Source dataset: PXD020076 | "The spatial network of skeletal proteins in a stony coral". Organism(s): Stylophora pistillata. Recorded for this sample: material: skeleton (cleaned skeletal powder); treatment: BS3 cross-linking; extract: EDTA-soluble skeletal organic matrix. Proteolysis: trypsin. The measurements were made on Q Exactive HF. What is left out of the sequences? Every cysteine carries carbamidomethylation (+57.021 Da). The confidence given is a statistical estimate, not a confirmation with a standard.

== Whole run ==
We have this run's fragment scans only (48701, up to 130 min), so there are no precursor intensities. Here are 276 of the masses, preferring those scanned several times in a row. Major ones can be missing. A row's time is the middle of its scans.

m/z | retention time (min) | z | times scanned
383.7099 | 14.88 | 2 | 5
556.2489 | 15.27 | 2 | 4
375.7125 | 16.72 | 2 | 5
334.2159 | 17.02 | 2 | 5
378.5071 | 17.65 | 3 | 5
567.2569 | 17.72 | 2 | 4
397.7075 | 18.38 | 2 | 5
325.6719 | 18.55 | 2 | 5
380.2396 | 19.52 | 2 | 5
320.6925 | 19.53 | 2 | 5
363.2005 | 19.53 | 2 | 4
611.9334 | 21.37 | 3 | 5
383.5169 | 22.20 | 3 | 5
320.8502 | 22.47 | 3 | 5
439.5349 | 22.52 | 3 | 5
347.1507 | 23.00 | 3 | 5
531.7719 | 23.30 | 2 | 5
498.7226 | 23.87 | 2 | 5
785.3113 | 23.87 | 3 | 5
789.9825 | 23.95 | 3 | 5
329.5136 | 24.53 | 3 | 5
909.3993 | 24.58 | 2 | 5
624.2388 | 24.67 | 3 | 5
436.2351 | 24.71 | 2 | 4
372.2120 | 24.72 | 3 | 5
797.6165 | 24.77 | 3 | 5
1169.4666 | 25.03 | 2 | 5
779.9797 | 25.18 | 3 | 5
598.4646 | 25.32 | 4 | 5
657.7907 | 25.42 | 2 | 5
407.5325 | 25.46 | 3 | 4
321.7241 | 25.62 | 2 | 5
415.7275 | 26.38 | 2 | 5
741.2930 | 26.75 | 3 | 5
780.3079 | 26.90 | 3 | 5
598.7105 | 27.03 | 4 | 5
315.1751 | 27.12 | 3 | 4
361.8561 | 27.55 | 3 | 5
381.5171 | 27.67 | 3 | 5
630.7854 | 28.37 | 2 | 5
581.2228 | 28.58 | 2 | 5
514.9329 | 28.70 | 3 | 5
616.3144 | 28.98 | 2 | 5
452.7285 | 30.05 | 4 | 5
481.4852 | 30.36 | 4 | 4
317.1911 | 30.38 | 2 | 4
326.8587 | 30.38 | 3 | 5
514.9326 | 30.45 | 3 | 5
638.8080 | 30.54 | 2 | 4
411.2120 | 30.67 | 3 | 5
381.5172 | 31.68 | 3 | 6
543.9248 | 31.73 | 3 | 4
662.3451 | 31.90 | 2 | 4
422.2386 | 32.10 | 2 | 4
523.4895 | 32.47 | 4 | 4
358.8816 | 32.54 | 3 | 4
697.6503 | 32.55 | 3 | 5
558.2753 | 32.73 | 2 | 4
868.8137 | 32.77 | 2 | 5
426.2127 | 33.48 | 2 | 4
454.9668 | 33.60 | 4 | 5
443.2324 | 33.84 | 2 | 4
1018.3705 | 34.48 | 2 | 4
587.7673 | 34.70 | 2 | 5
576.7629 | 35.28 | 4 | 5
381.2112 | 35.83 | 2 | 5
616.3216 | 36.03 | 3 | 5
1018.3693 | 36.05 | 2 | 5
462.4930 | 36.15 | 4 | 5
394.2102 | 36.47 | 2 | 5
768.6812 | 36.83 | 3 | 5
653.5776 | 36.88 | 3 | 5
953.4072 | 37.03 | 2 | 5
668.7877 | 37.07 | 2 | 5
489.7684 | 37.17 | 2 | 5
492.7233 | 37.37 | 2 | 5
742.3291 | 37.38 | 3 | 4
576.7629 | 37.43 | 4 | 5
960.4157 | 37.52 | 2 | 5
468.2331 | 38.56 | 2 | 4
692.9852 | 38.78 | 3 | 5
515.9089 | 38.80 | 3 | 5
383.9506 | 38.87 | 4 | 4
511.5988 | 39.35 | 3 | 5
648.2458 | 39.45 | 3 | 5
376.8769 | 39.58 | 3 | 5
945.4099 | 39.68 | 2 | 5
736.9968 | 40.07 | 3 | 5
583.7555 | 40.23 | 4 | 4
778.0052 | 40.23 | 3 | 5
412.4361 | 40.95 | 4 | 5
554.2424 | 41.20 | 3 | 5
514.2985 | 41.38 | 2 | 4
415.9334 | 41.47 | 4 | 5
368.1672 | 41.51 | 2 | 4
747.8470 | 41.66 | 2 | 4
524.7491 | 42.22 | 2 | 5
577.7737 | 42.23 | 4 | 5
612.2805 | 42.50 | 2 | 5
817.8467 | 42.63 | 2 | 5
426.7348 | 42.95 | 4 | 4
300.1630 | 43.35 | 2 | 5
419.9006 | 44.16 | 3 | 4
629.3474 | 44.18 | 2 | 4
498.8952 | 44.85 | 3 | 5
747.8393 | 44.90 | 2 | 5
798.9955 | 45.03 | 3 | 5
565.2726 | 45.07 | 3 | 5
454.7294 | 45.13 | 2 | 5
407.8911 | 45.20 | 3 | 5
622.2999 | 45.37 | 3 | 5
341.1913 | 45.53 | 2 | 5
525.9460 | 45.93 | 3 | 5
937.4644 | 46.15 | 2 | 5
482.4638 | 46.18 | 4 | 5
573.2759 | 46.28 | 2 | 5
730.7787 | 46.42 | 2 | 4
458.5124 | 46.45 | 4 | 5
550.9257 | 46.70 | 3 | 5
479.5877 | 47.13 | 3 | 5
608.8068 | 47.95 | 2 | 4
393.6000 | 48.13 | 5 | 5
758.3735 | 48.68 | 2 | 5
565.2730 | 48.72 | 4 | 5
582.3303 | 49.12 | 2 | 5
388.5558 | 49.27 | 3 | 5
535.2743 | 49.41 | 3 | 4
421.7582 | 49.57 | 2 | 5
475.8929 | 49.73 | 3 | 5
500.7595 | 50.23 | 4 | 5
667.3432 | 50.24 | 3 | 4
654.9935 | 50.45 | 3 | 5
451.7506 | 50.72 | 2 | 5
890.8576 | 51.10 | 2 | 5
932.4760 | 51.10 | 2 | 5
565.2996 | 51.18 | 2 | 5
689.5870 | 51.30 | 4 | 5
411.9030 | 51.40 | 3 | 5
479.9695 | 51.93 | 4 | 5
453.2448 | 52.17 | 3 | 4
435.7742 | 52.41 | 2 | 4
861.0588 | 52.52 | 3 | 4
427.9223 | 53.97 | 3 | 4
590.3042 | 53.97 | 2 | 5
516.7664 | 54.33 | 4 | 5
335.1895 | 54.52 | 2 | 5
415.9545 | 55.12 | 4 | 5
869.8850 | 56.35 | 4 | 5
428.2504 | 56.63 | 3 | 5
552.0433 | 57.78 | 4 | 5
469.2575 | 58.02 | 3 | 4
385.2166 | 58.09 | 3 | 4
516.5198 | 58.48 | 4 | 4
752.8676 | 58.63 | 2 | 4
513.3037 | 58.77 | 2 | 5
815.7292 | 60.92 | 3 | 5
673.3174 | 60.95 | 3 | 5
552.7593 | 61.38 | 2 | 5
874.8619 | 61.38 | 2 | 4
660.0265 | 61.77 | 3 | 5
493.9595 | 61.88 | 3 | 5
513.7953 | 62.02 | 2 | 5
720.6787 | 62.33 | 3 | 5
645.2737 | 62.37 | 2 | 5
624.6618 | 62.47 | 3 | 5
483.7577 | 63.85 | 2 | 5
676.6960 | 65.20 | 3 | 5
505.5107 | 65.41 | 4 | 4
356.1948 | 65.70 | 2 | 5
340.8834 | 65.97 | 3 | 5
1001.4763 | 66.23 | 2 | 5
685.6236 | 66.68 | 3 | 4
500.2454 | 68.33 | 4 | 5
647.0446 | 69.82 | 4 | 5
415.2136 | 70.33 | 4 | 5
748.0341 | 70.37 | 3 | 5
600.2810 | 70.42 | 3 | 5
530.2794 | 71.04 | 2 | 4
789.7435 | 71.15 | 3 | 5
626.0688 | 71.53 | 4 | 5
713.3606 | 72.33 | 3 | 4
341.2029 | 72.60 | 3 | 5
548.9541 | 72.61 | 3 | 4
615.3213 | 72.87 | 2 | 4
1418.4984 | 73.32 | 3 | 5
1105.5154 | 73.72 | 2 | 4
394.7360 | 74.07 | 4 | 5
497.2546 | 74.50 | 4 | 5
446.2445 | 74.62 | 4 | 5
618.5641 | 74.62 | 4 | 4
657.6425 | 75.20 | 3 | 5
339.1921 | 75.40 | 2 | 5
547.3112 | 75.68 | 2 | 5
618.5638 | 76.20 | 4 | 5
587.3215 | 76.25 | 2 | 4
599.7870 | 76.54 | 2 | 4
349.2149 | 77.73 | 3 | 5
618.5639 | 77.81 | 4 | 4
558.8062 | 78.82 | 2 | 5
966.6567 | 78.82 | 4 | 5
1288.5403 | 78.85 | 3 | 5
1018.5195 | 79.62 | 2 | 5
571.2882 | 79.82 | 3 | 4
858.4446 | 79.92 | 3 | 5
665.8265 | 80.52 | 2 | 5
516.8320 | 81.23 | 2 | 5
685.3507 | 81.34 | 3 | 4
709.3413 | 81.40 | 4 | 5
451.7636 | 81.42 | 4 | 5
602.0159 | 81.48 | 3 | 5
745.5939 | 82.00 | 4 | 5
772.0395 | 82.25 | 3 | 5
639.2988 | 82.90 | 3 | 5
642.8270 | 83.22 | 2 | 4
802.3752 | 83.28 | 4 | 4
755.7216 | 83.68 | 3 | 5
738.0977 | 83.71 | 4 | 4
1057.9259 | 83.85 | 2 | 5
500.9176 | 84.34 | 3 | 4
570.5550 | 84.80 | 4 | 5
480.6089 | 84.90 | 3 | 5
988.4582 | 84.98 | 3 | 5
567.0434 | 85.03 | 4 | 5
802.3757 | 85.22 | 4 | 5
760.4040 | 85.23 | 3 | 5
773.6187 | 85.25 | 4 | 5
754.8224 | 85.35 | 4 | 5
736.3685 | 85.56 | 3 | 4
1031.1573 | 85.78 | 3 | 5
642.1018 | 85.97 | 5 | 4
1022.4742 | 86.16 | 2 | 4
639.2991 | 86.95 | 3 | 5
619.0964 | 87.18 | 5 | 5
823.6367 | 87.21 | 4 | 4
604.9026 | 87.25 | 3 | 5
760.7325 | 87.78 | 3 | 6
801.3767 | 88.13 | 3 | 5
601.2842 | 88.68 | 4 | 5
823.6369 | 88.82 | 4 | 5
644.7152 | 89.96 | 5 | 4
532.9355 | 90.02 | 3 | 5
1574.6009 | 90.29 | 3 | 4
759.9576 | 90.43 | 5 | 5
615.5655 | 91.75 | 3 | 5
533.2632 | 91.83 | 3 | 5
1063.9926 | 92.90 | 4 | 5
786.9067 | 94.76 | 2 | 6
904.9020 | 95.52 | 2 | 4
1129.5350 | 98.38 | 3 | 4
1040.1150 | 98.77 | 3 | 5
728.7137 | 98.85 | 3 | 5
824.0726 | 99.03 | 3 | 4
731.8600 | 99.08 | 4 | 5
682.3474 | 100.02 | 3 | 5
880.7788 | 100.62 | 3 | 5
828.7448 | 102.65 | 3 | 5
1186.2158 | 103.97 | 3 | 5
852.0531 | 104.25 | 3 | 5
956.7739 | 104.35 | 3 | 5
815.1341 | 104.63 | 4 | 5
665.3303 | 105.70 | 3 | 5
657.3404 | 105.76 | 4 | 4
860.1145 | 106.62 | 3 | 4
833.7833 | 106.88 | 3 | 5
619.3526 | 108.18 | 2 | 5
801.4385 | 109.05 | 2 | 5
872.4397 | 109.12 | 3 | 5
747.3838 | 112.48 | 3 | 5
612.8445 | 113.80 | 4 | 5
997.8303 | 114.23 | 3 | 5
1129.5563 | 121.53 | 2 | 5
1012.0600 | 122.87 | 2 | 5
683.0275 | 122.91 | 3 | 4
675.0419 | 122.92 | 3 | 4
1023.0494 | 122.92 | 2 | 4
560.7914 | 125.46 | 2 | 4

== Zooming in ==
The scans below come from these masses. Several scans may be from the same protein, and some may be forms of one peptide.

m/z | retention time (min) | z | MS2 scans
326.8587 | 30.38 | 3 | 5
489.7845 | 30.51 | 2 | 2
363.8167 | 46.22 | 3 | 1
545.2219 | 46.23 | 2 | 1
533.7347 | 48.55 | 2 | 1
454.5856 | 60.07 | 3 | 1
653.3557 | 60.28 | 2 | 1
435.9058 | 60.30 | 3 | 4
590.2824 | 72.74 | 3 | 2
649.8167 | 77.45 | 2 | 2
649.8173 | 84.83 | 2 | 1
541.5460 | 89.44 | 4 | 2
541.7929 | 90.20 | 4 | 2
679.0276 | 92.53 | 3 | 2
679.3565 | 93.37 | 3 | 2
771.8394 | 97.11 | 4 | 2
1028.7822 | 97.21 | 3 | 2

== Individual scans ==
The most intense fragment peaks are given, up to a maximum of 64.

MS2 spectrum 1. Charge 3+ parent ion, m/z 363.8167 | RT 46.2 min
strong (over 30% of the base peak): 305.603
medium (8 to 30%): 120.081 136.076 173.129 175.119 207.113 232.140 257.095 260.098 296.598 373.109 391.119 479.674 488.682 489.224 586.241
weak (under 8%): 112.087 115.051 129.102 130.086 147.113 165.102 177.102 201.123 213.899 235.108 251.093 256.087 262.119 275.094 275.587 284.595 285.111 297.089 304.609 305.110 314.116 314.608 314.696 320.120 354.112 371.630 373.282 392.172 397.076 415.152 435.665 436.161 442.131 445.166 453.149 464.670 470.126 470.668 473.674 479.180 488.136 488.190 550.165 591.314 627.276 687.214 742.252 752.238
Assignments: 112.09 = immonium R-NH3, 120.08 = immonium F, 173.13 = a2, 175.12 = y1, 201.12 = b2, 232.14 = y2, 371.63 = y6^2, 392.17 = y3, 436.16 = y7-H2O^2, 445.17 = y7^2, 479.67 = y8-H2O^2, 488.14 = int SFD[+23.9581]N, 488.68 = y8^2, 489.22 = y4, 586.24 = y5-NH3, 742.25 = y6
Assignment: ISFDNPCGR with an aluminium ion in place of three protons (+23.958 Da) (unlocalised) - 90%
From: carbonic anhydrase (CA2, C0IX24)

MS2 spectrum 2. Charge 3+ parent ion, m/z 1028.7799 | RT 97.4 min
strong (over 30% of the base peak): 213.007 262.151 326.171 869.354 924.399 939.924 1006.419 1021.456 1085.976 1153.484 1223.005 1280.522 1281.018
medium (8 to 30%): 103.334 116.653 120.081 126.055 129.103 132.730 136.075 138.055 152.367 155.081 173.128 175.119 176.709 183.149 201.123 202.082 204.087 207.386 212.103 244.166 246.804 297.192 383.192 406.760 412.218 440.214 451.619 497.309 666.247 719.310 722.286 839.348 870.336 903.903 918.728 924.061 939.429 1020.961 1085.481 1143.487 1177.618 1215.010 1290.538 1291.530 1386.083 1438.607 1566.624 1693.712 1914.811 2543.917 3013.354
Assignments: 120.08 = immonium F, 136.08 = immonium Y, 173.13 = a2, 175.12 = y1, 201.12 = b2, 202.08 = int SGG, 212.10 = int GGP, 262.15 = y2, 326.17 = int PLD, 383.19 = int GPLD, 412.22 = b5, 719.31 = y11^2, 722.29 = y6, 869.35 = y7, 903.90 = y14^2, 939.43 = y15^2, 939.92 = y15^2 iso1, 1006.42 = y8, 1020.96 = y16^2, 1021.46 = y16^2 iso1, 1085.48 = y17^2, 1085.98 = y17^2 iso1, 1153.48 = y9, 1223.01 = y19^2, 1280.52 = y20^2, 1281.02 = y20^2 iso1, 1290.54 = y10, 1291.53 = y10 iso1, 1693.71 = y13
Assignment: LSGGPLDCDEYALQQFHFHFGCENSR - 99%
From: carbonic anhydrase (CA2, C0IX24)

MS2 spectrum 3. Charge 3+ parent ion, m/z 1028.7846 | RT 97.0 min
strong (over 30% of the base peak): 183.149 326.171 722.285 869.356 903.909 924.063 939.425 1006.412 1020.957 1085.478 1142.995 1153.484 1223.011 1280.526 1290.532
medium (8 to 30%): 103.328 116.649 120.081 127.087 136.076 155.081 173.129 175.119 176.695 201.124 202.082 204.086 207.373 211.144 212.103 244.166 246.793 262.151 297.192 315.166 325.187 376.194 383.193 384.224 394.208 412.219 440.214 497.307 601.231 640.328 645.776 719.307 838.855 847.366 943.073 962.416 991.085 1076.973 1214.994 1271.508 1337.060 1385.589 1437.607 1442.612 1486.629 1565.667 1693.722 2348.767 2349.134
The same precursor as scan 2 and at about the same time. The peaks in common include scan 2's y11^2, y13, y14^2, y15^2, y16^2, y17^2, y19^2 and y20^2.
Assignments: 120.08 = immonium F, 127.09 = int GP-CO, 136.08 = immonium Y, 155.08 = int GP, 173.13 = a2, 175.12 = y1, 183.15 = int PL-CO, 201.12 = b2, 202.08 = int NS, 211.14 = int PL, 212.10 = int GGP, 262.15 = y2, 315.17 = b4, 325.19 = int GGPL, 326.17 = int PLD, 376.19 = y3, 383.19 = int GPLD, 384.22 = a5, 394.21 = b5-H2O, 412.22 = b5, 601.23 = int PLDCD, 640.33 = b7, 645.78 = y10^2, 719.31 = y11^2, 722.29 = y6, 838.86 = y13-NH3^2, 847.37 = y13^2, 869.36 = y7, 903.91 = y14^2, 939.43 = y15^2, 943.07 = y23^3, 991.09 = y25^3, 1006.41 = y8, 1020.96 = y16^2, 1076.97 = y17-NH3^2, 1085.48 = y17^2, 1143.00 = y18^2, 1153.48 = y9, 1223.01 = y19^2, 1271.51 = y20-H2O^2, 1280.53 = y20^2, 1290.53 = y10, 1337.06 = y21^2, 1385.59 = y22^2, 1437.61 = y11, 1442.61 = y24^2, 1565.67 = y12, 1693.72 = y13
Assignment: LSGGPLDCDEYALQQFHFHFGCENSR - 99%
From: carbonic anhydrase (CA2, C0IX24)

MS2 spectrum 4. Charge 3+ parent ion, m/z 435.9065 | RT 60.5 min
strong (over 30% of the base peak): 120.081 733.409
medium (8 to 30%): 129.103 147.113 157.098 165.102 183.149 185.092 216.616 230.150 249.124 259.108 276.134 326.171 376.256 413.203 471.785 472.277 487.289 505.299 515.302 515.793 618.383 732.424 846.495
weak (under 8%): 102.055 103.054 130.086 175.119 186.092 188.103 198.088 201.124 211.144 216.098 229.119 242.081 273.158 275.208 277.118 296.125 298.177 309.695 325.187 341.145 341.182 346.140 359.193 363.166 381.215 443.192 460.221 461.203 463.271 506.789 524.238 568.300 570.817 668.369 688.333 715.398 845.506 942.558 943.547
Assignments: 102.06 = immonium E, 120.08 = immonium F, 129.10 = y1-H2O, 130.09 = y1-NH3, 147.11 = y1, 157.10 = int SP-CO, 183.15 = int PI-CO, 185.09 = int SP, 188.10 = int QS-CO, 198.09 = int QS-H2O, 201.12 = int IN[+0.9840]-CO, 211.14 = int PI, 216.10 = int QS, 229.12 = int IN[+0.9840], 230.15 = int TK, 259.11 = b2-NH3, 275.21 = y2, 276.13 = b2, 298.18 = int SPI, 309.70 = y5^2, 326.17 = int PIN[+0.9840], 341.18 = int ETK-H2O, 346.14 = b3-NH3, 359.19 = int ETK, 363.17 = b3, 376.26 = y3, 413.20 = int SPIN[+0.9840], 443.19 = b4-NH3, 460.22 = b4, 463.27 = y8-H2O^2, 472.28 = y8^2, 487.29 = y4-H2O, 505.30 = y4, 506.79 = y9-H2O^2, 515.79 = y9^2, 568.30 = int PIN[+0.9840]IE, 570.82 = y10-H2O^2, 618.38 = y5, 688.33 = b6, 715.40 = y6-H2O, 733.41 = y6, 846.50 = y7, 943.55 = y8
Assignment: FQSPIN[+0.9840]IETKK - 95%
From: carbonic anhydrase (CA2, C0IX24)

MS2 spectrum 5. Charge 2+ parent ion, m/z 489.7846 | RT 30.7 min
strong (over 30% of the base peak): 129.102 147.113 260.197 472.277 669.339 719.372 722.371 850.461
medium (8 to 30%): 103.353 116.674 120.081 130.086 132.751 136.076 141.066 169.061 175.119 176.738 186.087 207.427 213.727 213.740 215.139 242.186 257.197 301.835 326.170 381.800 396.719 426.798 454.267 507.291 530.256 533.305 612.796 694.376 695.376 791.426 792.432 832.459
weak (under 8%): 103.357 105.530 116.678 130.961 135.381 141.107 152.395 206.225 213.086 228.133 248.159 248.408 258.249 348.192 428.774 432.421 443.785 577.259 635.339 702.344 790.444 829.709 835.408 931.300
Assignments: 129.10 = y1-H2O, 130.09 = y1-NH3, 136.08 = immonium Y, 147.11 = y1, 213.09 = int PD, 242.19 = y2-H2O, 257.20 = b2, 260.20 = y2, 326.17 = int PDL, 454.27 = y4-H2O, 472.28 = y4, 507.29 = b4, 635.34 = y5, 702.34 = b6-NH3, 719.37 = b6, 722.37 = y6, 832.46 = b7, 850.46 = y7
Assignment: KKSYPDLK - 99%
From: carbonic anhydrase (CA2, C0IX24)

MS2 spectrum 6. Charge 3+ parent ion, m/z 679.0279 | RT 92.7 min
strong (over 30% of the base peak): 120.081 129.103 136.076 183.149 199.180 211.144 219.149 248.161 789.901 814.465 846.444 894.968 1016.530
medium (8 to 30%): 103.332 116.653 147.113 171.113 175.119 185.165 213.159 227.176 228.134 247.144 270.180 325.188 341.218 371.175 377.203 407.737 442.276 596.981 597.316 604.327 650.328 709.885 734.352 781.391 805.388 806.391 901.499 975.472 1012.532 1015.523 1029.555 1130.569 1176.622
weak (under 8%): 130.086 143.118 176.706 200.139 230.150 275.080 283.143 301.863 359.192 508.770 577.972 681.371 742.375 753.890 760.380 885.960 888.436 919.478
Assignments: 120.08 = immonium F, 129.10 = y1-H2O, 130.09 = y1-NH3, 147.11 = y1, 183.15 = int PL-CO, 200.14 = int IN-CO, 211.14 = int PL, 219.15 = a2, 228.13 = int IN, 230.15 = y2-H2O, 247.14 = b2, 248.16 = y2, 275.08 = int CGG, 325.19 = int PIN, 341.22 = int INI, 359.19 = y3-H2O, 371.18 = int PLC, 377.20 = y3, 407.74 = y7^2, 596.98 = y16^3, 597.32 = y16^3 iso1, 604.33 = y5, 681.37 = y12^2, 709.89 = y13^2, 781.39 = y14-NH3^2, 789.90 = y14^2, 814.47 = y7, 846.44 = y15^2, 894.97 = y16^2, 901.50 = y8, 1012.53 = y9-NH3, 1029.56 = y9, 1176.62 = y10
Assignment: VFPLCGGKFQSPINIETK - 99%
From: carbonic anhydrase (CA2, C0IX24)

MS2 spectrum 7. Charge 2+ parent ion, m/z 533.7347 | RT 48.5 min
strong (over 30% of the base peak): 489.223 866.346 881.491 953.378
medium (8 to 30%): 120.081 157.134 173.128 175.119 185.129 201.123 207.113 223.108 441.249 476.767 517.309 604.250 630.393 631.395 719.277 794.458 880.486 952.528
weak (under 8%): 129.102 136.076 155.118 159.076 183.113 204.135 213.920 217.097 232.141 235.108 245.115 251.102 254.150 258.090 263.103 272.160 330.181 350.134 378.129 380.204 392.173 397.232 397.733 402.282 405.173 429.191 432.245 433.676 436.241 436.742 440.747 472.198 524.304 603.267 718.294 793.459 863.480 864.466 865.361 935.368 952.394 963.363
Relative to scan 1, this peptide measures about 22.97 Da lighter. Recurring here: scan 1's b2, y1, y2, y3 and y4. Shifted by that mass, divided by the ion's charge: that scan's y6 to 719.28, y7^2 to 433.68.
Assignments: 120.08 = immonium F, 173.13 = a2, 175.12 = y1, 183.11 = b2-H2O, 201.12 = b2, 207.11 = int SF-CO, 217.10 = int SF-H2O, 232.14 = y2, 235.11 = int SF, 245.12 = y4^2, 258.09 = int PC, 263.10 = int FD, 330.18 = b3-H2O, 350.13 = int SFD, 378.13 = int FDN[+0.9840], 392.17 = y3, 433.68 = y7^2, 472.20 = y4-NH3, 489.22 = y4, 604.25 = y5, 719.28 = y6, 866.35 = y7, 935.37 = y8-H2O, 953.38 = y8
Assignment: ISFDN[+0.9840]PCGR - 99%
From: carbonic anhydrase (CA2, C0IX24)

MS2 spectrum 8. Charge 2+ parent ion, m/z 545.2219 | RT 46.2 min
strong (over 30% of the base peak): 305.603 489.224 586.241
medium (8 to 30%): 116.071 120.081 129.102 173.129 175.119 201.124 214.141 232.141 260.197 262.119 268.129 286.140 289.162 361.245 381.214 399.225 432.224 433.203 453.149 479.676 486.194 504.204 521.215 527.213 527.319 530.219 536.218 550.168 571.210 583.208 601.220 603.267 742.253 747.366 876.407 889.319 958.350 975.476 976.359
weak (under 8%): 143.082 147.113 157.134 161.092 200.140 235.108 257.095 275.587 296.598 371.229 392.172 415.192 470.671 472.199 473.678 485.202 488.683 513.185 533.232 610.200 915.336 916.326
The same neutral mass as scan 1, at another charge and at about the same time. Recurring here: scan 1's b2, y1, y2, y3, y4, y6 and y8^2.
Assignments: 120.08 = immonium F, 173.13 = a2, 175.12 = y1, 201.12 = b2, 232.14 = y2, 235.11 = int SF, 392.17 = y3, 472.20 = y4-NH3, 479.68 = y8-H2O^2, 488.68 = y8^2, 489.22 = y4, 536.22 = precursor-H2O^2, 583.21 = b5-H2O, 586.24 = y5-NH3, 601.22 = b5, 603.27 = y5, 742.25 = y6, 889.32 = y7, 958.35 = y8-H2O, 976.36 = y8
Assignment: ISFDNPCGR with an aluminium ion in place of three protons (+23.958 Da) (unlocalised) - 90%
From: carbonic anhydrase (CA2, C0IX24)

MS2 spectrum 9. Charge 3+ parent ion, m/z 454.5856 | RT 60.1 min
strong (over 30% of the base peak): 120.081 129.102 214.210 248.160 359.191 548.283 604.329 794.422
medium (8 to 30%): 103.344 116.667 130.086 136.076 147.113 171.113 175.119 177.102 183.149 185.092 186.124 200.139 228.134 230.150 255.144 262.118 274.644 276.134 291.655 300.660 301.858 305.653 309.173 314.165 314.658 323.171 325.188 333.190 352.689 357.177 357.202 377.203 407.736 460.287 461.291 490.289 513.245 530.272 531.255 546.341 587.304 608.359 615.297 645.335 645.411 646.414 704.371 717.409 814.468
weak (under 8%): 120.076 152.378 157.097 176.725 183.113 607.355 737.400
Relative to scan 6, the neutral mass is about 673.33 Da lighter. Shared peaks include that scan's y1, y2, y3, y5, y7 and y7^2.
Assignments: 120.08 = immonium F, 129.10 = y1-H2O, 130.09 = y1-NH3, 147.11 = y1, 157.10 = int SP-CO, 185.09 = int SP, 186.12 = b2, 200.14 = int IN-CO, 228.13 = int IN, 230.15 = y2-H2O, 248.16 = y2, 274.64 = b5^2, 276.13 = int FQ, 314.17 = b6-H2O^2, 314.66 = b6-NH3^2, 323.17 = b6^2, 325.19 = int PIN, 333.19 = b3, 357.18 = int NIE, 359.19 = y3-H2O, 377.20 = y3, 407.74 = y7^2, 490.29 = y4, 530.27 = b5-H2O, 531.26 = b5-NH3, 548.28 = b5, 587.30 = y5-NH3, 604.33 = y5, 645.34 = b6, 717.41 = y6, 814.47 = y7
Assignment: GKFQSPINIETK - 99%
From: carbonic anhydrase (CA2, C0IX24)

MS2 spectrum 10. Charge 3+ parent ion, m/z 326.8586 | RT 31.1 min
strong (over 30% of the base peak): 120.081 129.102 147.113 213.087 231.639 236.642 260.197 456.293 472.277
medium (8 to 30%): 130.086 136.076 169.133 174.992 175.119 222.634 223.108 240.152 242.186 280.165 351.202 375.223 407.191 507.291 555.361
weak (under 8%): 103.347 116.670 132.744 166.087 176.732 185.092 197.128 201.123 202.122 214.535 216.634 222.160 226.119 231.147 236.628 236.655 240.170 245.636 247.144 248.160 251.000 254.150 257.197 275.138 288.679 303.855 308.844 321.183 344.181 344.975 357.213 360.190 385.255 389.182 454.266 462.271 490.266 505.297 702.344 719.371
The same neutral mass as scan 5, at another charge and at about the same time. Recurring here: scan 5's b2, b4, b6, y1, y2 and y4.
Assignments: 129.10 = b2^2, 130.09 = y1-NH3, 136.08 = immonium Y, 147.11 = y1, 185.09 = int PD-CO, 213.09 = int PD, 236.64 = y4^2, 240.17 = b2-NH3, 242.19 = y2-H2O, 245.64 = b4-NH3^2, 254.15 = b4^2, 257.20 = b2, 260.20 = y2, 321.18 = precursor-NH3^3, 357.21 = y3-H2O, 360.19 = b6^2, 375.22 = y3, 454.27 = y4-H2O, 472.28 = y4, 490.27 = b4-NH3, 507.29 = b4, 702.34 = b6-NH3, 719.37 = b6
Assignment: KKSYPDLK - 99%
From: carbonic anhydrase (CA2, C0IX24)

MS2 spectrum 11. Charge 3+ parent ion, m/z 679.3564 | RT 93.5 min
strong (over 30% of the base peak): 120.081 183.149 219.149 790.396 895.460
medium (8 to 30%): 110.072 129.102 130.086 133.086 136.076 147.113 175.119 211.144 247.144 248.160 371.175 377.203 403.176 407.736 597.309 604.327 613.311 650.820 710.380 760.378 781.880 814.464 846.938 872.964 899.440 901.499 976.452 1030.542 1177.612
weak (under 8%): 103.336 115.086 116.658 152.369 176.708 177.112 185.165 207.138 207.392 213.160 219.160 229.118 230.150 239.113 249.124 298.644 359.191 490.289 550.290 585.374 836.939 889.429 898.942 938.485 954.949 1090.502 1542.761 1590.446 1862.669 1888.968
Relative to scan 6, this peptide measures about 0.99 Da heavier. Recurring here: that scan's b2, y1, y2, y3, y5, y7, y7^2 and y8. Moved by the same mass, divided by the ion's charge: scan 6's y9 to 1030.54, y10 to 1177.61, y13^2 to 710.38, y14^2 to 790.40, y15^2 to 846.94.
Assignments: 120.08 = immonium F, 129.10 = y1-H2O, 130.09 = y1-NH3, 147.11 = y1, 183.15 = int PL-CO, 211.14 = int PL, 219.15 = a2, 230.15 = y2-H2O, 247.14 = b2, 248.16 = y2, 359.19 = y3-H2O, 371.18 = int PLC, 377.20 = y3, 403.18 = int CGGK, 407.74 = y7^2, 490.29 = y4, 597.31 = y16^3, 604.33 = y5, 613.31 = int PLCGGK, 710.38 = y13^2, 781.88 = y14-NH3^2, 790.40 = y14^2, 814.46 = y7, 846.94 = y15^2, 895.46 = y16^2, 901.50 = y8, 1030.54 = y9, 1177.61 = y10
Assignment: VFPLCGGKFQ[+0.9840]SPINIETK - 99%
From: carbonic anhydrase (CA2, C0IX24)

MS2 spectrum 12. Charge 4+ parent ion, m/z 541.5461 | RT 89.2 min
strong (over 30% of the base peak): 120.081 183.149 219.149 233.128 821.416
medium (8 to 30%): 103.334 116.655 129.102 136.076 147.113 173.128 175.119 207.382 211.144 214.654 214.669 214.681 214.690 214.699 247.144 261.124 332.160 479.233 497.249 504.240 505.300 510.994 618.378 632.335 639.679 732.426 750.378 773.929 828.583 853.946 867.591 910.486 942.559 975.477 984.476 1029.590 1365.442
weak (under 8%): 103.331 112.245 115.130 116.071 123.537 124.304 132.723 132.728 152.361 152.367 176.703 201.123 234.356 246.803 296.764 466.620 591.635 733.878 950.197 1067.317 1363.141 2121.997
Against scan 6, the neutral mass is about 128.09 Da heavier. The peaks in common include that scan's b2 and y1. Moved by the same mass, divided by the ion's charge: that scan's y3 to 505.30 (y4 here), y5 to 732.43 (y6 here), y7 to 942.56 (y8 here), y8 to 1029.59 (y9 here), y13^2 to 773.93 (y14^2 here).
Assignments: 120.08 = immonium F, 129.10 = y1-H2O, 147.11 = y1, 219.15 = a2, 247.14 = b2, 505.30 = y4, 618.38 = y5, 639.68 = y17^3, 732.43 = y6, 773.93 = y14^2, 821.42 = b15-NH3^2, 853.95 = y15^2, 910.49 = y16^2, 942.56 = y8, 1029.59 = y9
Assignment: VFPLCGGKFQSPINIETKK - 99%
From: carbonic anhydrase (CA2, C0IX24)

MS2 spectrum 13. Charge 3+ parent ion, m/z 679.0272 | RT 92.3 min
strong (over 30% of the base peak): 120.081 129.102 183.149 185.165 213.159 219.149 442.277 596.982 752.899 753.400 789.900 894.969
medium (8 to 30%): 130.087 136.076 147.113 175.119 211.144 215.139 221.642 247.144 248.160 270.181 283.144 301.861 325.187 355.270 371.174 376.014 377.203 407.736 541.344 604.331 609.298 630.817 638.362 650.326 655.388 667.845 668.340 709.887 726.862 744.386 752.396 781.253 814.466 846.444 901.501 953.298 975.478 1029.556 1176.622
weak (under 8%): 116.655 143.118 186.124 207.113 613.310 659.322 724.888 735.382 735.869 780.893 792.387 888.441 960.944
Same precursor as scan 6 and at about the same time. Recurring here: that scan's y8, y9, y10, y13^2, y14^2, y15^2, y16^2 and y16^3.
Assignments: 120.08 = immonium F, 129.10 = y1-H2O, 130.09 = y1-NH3, 147.11 = y1, 219.15 = a2, 247.14 = b2, 248.16 = y2, 325.19 = int PIN, 371.17 = int PLC, 377.20 = y3, 407.74 = y7^2, 596.98 = y16^3, 604.33 = y5, 613.31 = int PLCGGK, 709.89 = y13^2, 780.89 = y14-H2O^2, 789.90 = y14^2, 814.47 = y7, 846.44 = y15^2, 894.97 = y16^2, 901.50 = y8, 1029.56 = y9, 1176.62 = y10
Assignment: VFPLCGGKFQSPINIETK - 99%
From: carbonic anhydrase (CA2, C0IX24)

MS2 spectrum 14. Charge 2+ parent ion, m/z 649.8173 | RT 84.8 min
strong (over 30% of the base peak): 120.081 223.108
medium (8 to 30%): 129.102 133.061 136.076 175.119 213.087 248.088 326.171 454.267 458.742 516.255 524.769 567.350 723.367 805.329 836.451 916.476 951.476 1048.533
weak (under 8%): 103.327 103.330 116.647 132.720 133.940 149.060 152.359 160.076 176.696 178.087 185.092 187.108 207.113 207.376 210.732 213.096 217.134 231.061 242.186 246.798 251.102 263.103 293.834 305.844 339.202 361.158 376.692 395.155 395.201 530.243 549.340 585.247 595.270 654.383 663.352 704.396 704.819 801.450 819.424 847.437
Assignments: 120.08 = immonium F, 133.06 = y1, 136.08 = immonium Y, 185.09 = int PD-CO, 213.09 = int PD, 223.11 = a2, 231.06 = y2-NH3, 242.19 = int LK, 248.09 = y2, 251.10 = b2, 263.10 = int FD, 326.17 = int PDL, 395.16 = y3, 454.27 = int PDLK, 516.26 = y9-NH3^2, 524.77 = y9^2, 567.35 = int PDLKI, 595.27 = y5, 654.38 = int PDLKIS, 723.37 = y6, 819.42 = y7-NH3, 836.45 = y7, 951.48 = y8, 1048.53 = y9
Assignment: SYPDLKISFDN - 99%
From: carbonic anhydrase (CA2, C0IX24)

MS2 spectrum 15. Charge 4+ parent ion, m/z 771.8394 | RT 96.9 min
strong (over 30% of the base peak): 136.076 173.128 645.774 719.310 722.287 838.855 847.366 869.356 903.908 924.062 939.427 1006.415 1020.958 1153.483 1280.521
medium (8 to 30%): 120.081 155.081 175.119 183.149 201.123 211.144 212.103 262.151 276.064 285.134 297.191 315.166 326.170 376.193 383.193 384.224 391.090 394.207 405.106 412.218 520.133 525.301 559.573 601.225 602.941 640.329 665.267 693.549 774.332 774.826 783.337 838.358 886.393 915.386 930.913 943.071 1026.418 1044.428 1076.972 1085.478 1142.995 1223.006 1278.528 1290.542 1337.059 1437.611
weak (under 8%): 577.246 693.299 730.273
The same neutral mass as scan 3, in a different charge state and at about the same time. Shared peaks include scan 3's y15^2, y16^2, y17^2, y18^2, y19^2, y20^2, y21^2 and y23^3.
Assignments: 120.08 = immonium F, 136.08 = immonium Y, 155.08 = int GP, 173.13 = a2, 175.12 = y1, 183.15 = int PL-CO, 201.12 = b2, 211.14 = int PL, 212.10 = int GGP, 262.15 = y2, 276.06 = int DC, 285.13 = int FH, 315.17 = b4, 326.17 = int PLD, 376.19 = y3, 383.19 = int GPLD, 384.22 = a5, 391.09 = int DCD, 394.21 = b5-H2O, 405.11 = int CDE, 412.22 = b5, 520.13 = int DCDE, 525.30 = b6, 577.25 = y9^2, 601.23 = int PLDCD, 602.94 = y14^3, 640.33 = b7, 645.77 = y10^2, 665.27 = y5, 719.31 = y11^2, 722.29 = y6, 730.27 = int PLDCDE, 774.33 = y12-H2O^2, 774.83 = y12-NH3^2, 783.34 = y12^2, 838.36 = y13-H2O^2, 838.86 = y13-NH3^2, 847.37 = y13^2, 869.36 = y7, 903.91 = y14^2, 915.39 = b9, 924.06 = y22^3, 930.91 = y15-NH3^2, 939.43 = y15^2, 943.07 = y23^3, 1006.42 = y8, 1020.96 = y16^2, 1026.42 = b10-H2O, 1044.43 = b10, 1076.97 = y17-NH3^2, 1085.48 = y17^2, 1143.00 = y18^2, 1153.48 = y9, 1223.01 = y19^2, 1278.53 = b12, 1280.52 = y20^2, 1290.54 = y10, 1337.06 = y21^2, 1437.61 = y11
Assignment: LSGGPLDCDEYALQQFHFHFGCENSR - 99%
From: carbonic anhydrase (CA2, C0IX24)

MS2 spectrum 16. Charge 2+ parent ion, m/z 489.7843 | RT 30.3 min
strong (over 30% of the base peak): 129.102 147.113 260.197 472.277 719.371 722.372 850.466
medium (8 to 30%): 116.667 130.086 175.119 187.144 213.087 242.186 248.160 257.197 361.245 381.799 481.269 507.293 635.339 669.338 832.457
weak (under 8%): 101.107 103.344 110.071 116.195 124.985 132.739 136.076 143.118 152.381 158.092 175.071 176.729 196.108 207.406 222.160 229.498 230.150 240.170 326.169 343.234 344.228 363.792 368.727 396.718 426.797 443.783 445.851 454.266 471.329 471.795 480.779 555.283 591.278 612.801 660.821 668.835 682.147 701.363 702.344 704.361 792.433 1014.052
Same neutral mass as scan 10, in a different charge state. The peaks in common include scan 10's b2, b4, b6, y1, y2 and y4.
Assignments: 101.11 = a1, 129.10 = y1-H2O, 130.09 = y1-NH3, 136.08 = immonium Y, 147.11 = y1, 213.09 = int PD, 240.17 = b2-NH3, 242.19 = y2-H2O, 257.20 = b2, 260.20 = y2, 326.17 = int PDL, 344.23 = b3, 454.27 = y4-H2O, 472.28 = y4, 480.78 = precursor-H2O^2, 481.27 = precursor-NH3^2, 507.29 = b4, 635.34 = y5, 701.36 = b6-H2O, 702.34 = b6-NH3, 704.36 = y6-H2O, 719.37 = b6, 722.37 = y6, 832.46 = b7, 850.47 = y7
Assignment: KKSYPDLK - 99%
From: carbonic anhydrase (CA2, C0IX24)

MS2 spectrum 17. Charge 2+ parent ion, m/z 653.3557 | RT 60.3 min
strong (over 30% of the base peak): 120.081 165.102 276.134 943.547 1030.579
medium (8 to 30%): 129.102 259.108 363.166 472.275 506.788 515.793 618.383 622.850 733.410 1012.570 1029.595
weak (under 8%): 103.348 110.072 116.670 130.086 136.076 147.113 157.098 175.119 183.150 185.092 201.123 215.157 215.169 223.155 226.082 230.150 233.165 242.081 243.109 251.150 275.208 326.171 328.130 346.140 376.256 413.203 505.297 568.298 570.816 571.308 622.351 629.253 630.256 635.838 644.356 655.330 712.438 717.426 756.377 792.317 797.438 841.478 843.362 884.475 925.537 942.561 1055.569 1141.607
Same neutral mass as scan 4, in a different charge state and at about the same time. Shared peaks include scan 4's y2, y3, y4, y5, y6, y8, y8^2 and y9^2.
Assignments: 120.08 = immonium F, 129.10 = y1-H2O, 130.09 = y1-NH3, 147.11 = y1, 157.10 = int SP-CO, 185.09 = int SP, 230.15 = int TK, 259.11 = b2-NH3, 275.21 = y2, 276.13 = b2, 326.17 = int PIN[+0.9840], 346.14 = b3-NH3, 363.17 = b3, 376.26 = y3, 413.20 = int SPIN[+0.9840], 472.28 = y8^2, 505.30 = y4, 506.79 = y9-H2O^2, 515.79 = y9^2, 568.30 = int PIN[+0.9840]IE, 570.82 = y10-H2O^2, 618.38 = y5, 644.36 = precursor-H2O^2, 733.41 = y6, 925.54 = y8-H2O, 943.55 = y8, 1012.57 = y9-H2O, 1030.58 = y9
Assignment: FQSPIN[+0.9840]IETKK - 99%
From: carbonic anhydrase (CA2, C0IX24)

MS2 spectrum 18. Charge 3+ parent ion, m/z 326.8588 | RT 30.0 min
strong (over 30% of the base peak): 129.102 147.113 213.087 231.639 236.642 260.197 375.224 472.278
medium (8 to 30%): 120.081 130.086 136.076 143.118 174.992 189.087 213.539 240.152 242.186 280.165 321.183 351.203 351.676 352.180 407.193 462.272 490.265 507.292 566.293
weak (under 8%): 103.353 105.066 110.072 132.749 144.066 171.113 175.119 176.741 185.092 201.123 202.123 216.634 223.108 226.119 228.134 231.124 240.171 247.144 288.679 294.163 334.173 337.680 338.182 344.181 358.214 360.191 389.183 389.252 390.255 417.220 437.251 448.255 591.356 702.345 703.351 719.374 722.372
The same neutral mass as scan 5, in a different charge state. Recurring here: scan 5's b4, b6, y1, y2, y4 and y6.
Assignments: 129.10 = b2^2, 130.09 = y1-NH3, 136.08 = immonium Y, 147.11 = y1, 185.09 = int PD-CO, 213.09 = int PD, 236.64 = y4^2, 240.17 = b2-NH3, 242.19 = y2-H2O, 260.20 = y2, 294.16 = b5-NH3^2, 321.18 = precursor-NH3^3, 351.68 = b6-NH3^2, 360.19 = b6^2, 375.22 = y3, 417.22 = y7-NH3^2, 472.28 = y4, 490.27 = b4-NH3, 507.29 = b4, 702.35 = b6-NH3, 719.37 = b6, 722.37 = y6
Assignment: KKSYPDLK - 99%
From: carbonic anhydrase (CA2, C0IX24)

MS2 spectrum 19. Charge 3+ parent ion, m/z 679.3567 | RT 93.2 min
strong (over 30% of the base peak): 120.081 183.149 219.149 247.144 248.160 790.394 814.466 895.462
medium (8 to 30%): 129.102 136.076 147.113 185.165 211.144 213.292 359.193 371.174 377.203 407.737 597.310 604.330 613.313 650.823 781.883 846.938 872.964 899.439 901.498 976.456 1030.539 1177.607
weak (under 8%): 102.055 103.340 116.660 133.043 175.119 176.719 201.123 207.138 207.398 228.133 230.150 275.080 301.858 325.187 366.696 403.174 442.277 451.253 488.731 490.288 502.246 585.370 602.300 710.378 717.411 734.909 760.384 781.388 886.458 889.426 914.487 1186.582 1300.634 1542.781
The same precursor as scan 11 and at about the same time. Recurring here: that scan's y8, y9, y10, y13^2, y14^2, y15^2, y16^2 and y16^3.
Assignments: 102.06 = immonium E, 120.08 = immonium F, 129.10 = y1-H2O, 133.04 = immonium C(cam), 147.11 = y1, 183.15 = int PL-CO, 211.14 = int PL, 219.15 = a2, 228.13 = int IN, 230.15 = y2-H2O, 247.14 = b2, 248.16 = y2, 275.08 = int CGG, 325.19 = int PIN, 359.19 = y3-H2O, 371.17 = int PLC, 377.20 = y3, 403.17 = int CGGK, 407.74 = y7^2, 451.25 = y8^2, 490.29 = y4, 597.31 = y16^3, 604.33 = y5, 613.31 = int PLCGGK, 710.38 = y13^2, 717.41 = y6, 781.39 = y14-H2O^2, 781.88 = y14-NH3^2, 790.39 = y14^2, 814.47 = y7, 846.94 = y15^2, 886.46 = y16-H2O^2, 895.46 = y16^2, 901.50 = y8, 1030.54 = y9, 1177.61 = y10
Assignment: VFPLCGGKFQ[+0.9840]SPINIETK - 99%
From: carbonic anhydrase (CA2, C0IX24)

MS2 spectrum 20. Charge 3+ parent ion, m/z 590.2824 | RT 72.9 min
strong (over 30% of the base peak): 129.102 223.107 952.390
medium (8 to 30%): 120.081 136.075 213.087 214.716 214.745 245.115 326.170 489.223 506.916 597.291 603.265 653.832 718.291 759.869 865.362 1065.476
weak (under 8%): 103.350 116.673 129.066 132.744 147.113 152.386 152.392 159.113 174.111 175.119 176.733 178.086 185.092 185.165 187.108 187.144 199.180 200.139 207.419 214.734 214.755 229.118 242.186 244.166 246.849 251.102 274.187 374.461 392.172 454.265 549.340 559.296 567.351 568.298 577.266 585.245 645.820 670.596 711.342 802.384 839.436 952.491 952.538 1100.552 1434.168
Compared with scan 14, this peptide measures about 470.21 Da heavier. Shared peaks include that scan's b2. Shifted by that mass, divided by the ion's charge: scan 14's y1 to 603.27 (y5 here), y2 to 718.29 (y6 here), y3 to 865.36 (y7 here), y5 to 1065.48 (y9 here), y9^2 to 759.87 (y13^2 here).
Assignments: 120.08 = immonium F, 136.08 = immonium Y, 175.12 = y1, 185.09 = int PD-CO, 213.09 = int PD, 223.11 = a2, 229.12 = int DL, 242.19 = int LK, 245.12 = y4^2, 251.10 = b2, 326.17 = int PDL, 392.17 = y3, 454.27 = int PDLK, 489.22 = y4, 506.92 = y13^3, 567.35 = int PDLKI, 597.29 = y10^2, 603.27 = y5, 653.83 = y11^2, 711.34 = y12^2, 718.29 = y6, 759.87 = y13^2, 865.36 = y7, 952.39 = y8, 1065.48 = y9
Assignment: SYPDLKISFDNPCGR - 99%
From: carbonic anhydrase (CA2, C0IX24)

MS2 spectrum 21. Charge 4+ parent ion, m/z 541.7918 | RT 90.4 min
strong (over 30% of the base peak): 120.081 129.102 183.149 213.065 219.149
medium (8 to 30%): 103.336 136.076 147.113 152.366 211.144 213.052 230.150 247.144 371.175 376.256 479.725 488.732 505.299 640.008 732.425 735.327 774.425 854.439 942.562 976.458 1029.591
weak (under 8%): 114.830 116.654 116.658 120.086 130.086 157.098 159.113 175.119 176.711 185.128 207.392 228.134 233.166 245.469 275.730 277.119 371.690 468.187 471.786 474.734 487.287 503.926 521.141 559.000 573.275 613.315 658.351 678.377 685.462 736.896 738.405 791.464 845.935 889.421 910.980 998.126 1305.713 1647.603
Against scan 12, this peptide measures about 0.98 Da heavier. Recurring here: scan 12's b2, y1, y4, y6, y8 and y9. Shifted by that mass, divided by the ion's charge: scan 12's y14^2 to 774.43, y15^2 to 854.44, y16^2 to 910.98, y17^3 to 640.01.
Assignments: 120.08 = immonium F, 129.10 = y1-H2O, 130.09 = y1-NH3, 147.11 = y1, 183.15 = int PL-CO, 211.14 = int PL, 219.15 = a2, 228.13 = int IN, 230.15 = int TK, 247.14 = b2, 277.12 = int FQ[+0.9840], 371.18 = int PLC, 376.26 = y3, 471.79 = y8^2, 487.29 = y4-H2O, 505.30 = y4, 613.32 = int PLCGGK, 640.01 = y17^3, 732.43 = y6, 774.43 = y14^2, 845.94 = y15-NH3^2, 854.44 = y15^2, 910.98 = y16^2, 942.56 = y8, 1029.59 = y9, 1305.71 = y11
Assignment: VFPLCGGKFQ[+0.9840]SPINIETKK - 95%
From: carbonic anhydrase (CA2, C0IX24)

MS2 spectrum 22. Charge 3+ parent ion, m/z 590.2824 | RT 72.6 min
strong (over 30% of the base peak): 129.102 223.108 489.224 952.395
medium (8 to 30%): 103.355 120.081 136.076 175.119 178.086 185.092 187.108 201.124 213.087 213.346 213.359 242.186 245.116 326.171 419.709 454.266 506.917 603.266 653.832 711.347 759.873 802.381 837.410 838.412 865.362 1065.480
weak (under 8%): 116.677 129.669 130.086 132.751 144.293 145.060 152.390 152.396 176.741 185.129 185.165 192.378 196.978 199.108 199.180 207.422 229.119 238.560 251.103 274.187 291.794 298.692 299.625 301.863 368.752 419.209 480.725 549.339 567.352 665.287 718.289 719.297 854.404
Same precursor as scan 20 and at about the same time. Recurring here: scan 20's y6, y7, y8, y9, y11^2, y12^2, y13^2 and y13^3.
Assignments: 120.08 = immonium F, 136.08 = immonium Y, 175.12 = y1, 185.09 = int PD-CO, 201.12 = int IS, 213.09 = int PD, 223.11 = a2, 229.12 = int DL, 242.19 = int LK, 245.12 = y4^2, 251.10 = b2, 326.17 = int PDL, 454.27 = int PDLK, 489.22 = y4, 506.92 = y13^3, 567.35 = int PDLKI, 603.27 = y5, 653.83 = y11^2, 711.35 = y12^2, 718.29 = y6, 759.87 = y13^2, 865.36 = y7, 952.40 = y8, 1065.48 = y9
Assignment: SYPDLKISFDNPCGR - 99%
From: carbonic anhydrase (CA2, C0IX24)

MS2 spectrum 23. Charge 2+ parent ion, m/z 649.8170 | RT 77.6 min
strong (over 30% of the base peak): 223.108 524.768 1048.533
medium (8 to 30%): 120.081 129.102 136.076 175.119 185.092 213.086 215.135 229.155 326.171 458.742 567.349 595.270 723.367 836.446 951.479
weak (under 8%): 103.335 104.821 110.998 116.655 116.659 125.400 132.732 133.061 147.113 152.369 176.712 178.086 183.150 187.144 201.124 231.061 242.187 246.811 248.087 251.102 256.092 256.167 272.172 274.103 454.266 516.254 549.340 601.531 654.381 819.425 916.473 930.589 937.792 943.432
Same precursor as scan 14, but 7 min earlier. The peaks in common include scan 14's y1, y2, y5, y6, y7, y8, y9 and y9^2.
Assignments: 120.08 = immonium F, 133.06 = y1, 136.08 = immonium Y, 185.09 = int PD-CO, 201.12 = int IS, 213.09 = int PD, 223.11 = a2, 231.06 = y2-NH3, 242.19 = int LK, 248.09 = y2, 251.10 = b2, 326.17 = int PDL, 454.27 = int PDLK, 516.25 = y9-NH3^2, 524.77 = y9^2, 567.35 = int PDLKI, 595.27 = y5, 654.38 = int PDLKIS, 723.37 = y6, 819.43 = y7-NH3, 836.45 = y7, 951.48 = y8, 1048.53 = y9
Assignment: SYPDLKISFDN - 99%
From: carbonic anhydrase (CA2, C0IX24)

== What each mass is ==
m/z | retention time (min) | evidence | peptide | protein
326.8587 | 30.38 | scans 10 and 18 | KKSYPDLK | CA2
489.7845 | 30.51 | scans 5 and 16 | KKSYPDLK | CA2
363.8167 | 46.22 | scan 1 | ISFDNPCGR, carrying an aluminium ion in place of three protons (+23.958 Da) at an undetermined site | CA2
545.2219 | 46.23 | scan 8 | ISFDNPCGR, carrying an aluminium ion in place of three protons (+23.958 Da) at an undetermined site | CA2
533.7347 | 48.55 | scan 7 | ISFDN[+0.9840]PCGR | CA2
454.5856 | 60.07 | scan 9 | GKFQSPINIETK | CA2
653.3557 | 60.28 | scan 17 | FQSPIN[+0.9840]IETKK | CA2
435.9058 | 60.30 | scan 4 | FQSPIN[+0.9840]IETKK | CA2
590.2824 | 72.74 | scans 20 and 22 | SYPDLKISFDNPCGR | CA2
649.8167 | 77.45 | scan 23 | SYPDLKISFDN | CA2
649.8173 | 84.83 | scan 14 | SYPDLKISFDN | CA2
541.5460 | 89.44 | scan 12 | VFPLCGGKFQSPINIETKK | CA2
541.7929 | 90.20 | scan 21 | VFPLCGGKFQ[+0.9840]SPINIETKK | CA2
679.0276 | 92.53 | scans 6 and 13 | VFPLCGGKFQSPINIETK | CA2
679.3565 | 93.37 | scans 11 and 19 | VFPLCGGKFQ[+0.9840]SPINIETK | CA2
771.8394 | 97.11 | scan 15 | LSGGPLDCDEYALQQFHFHFGCENSR | CA2
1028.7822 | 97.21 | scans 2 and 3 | LSGGPLDCDEYALQQFHFHFGCENSR | CA2

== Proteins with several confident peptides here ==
- Scans 1, 2, 3, 4, 5, 6, 7, 8, 9, 10, 11, 12, 13, 14, 15, 16, 17, 18, 19, 20, 21, 22 and 23: 9 peptides of carbonic anhydrase (CA2, C0IX24). These scans cover residues 35-53, 56-72 and 97-122 of its 316 residues.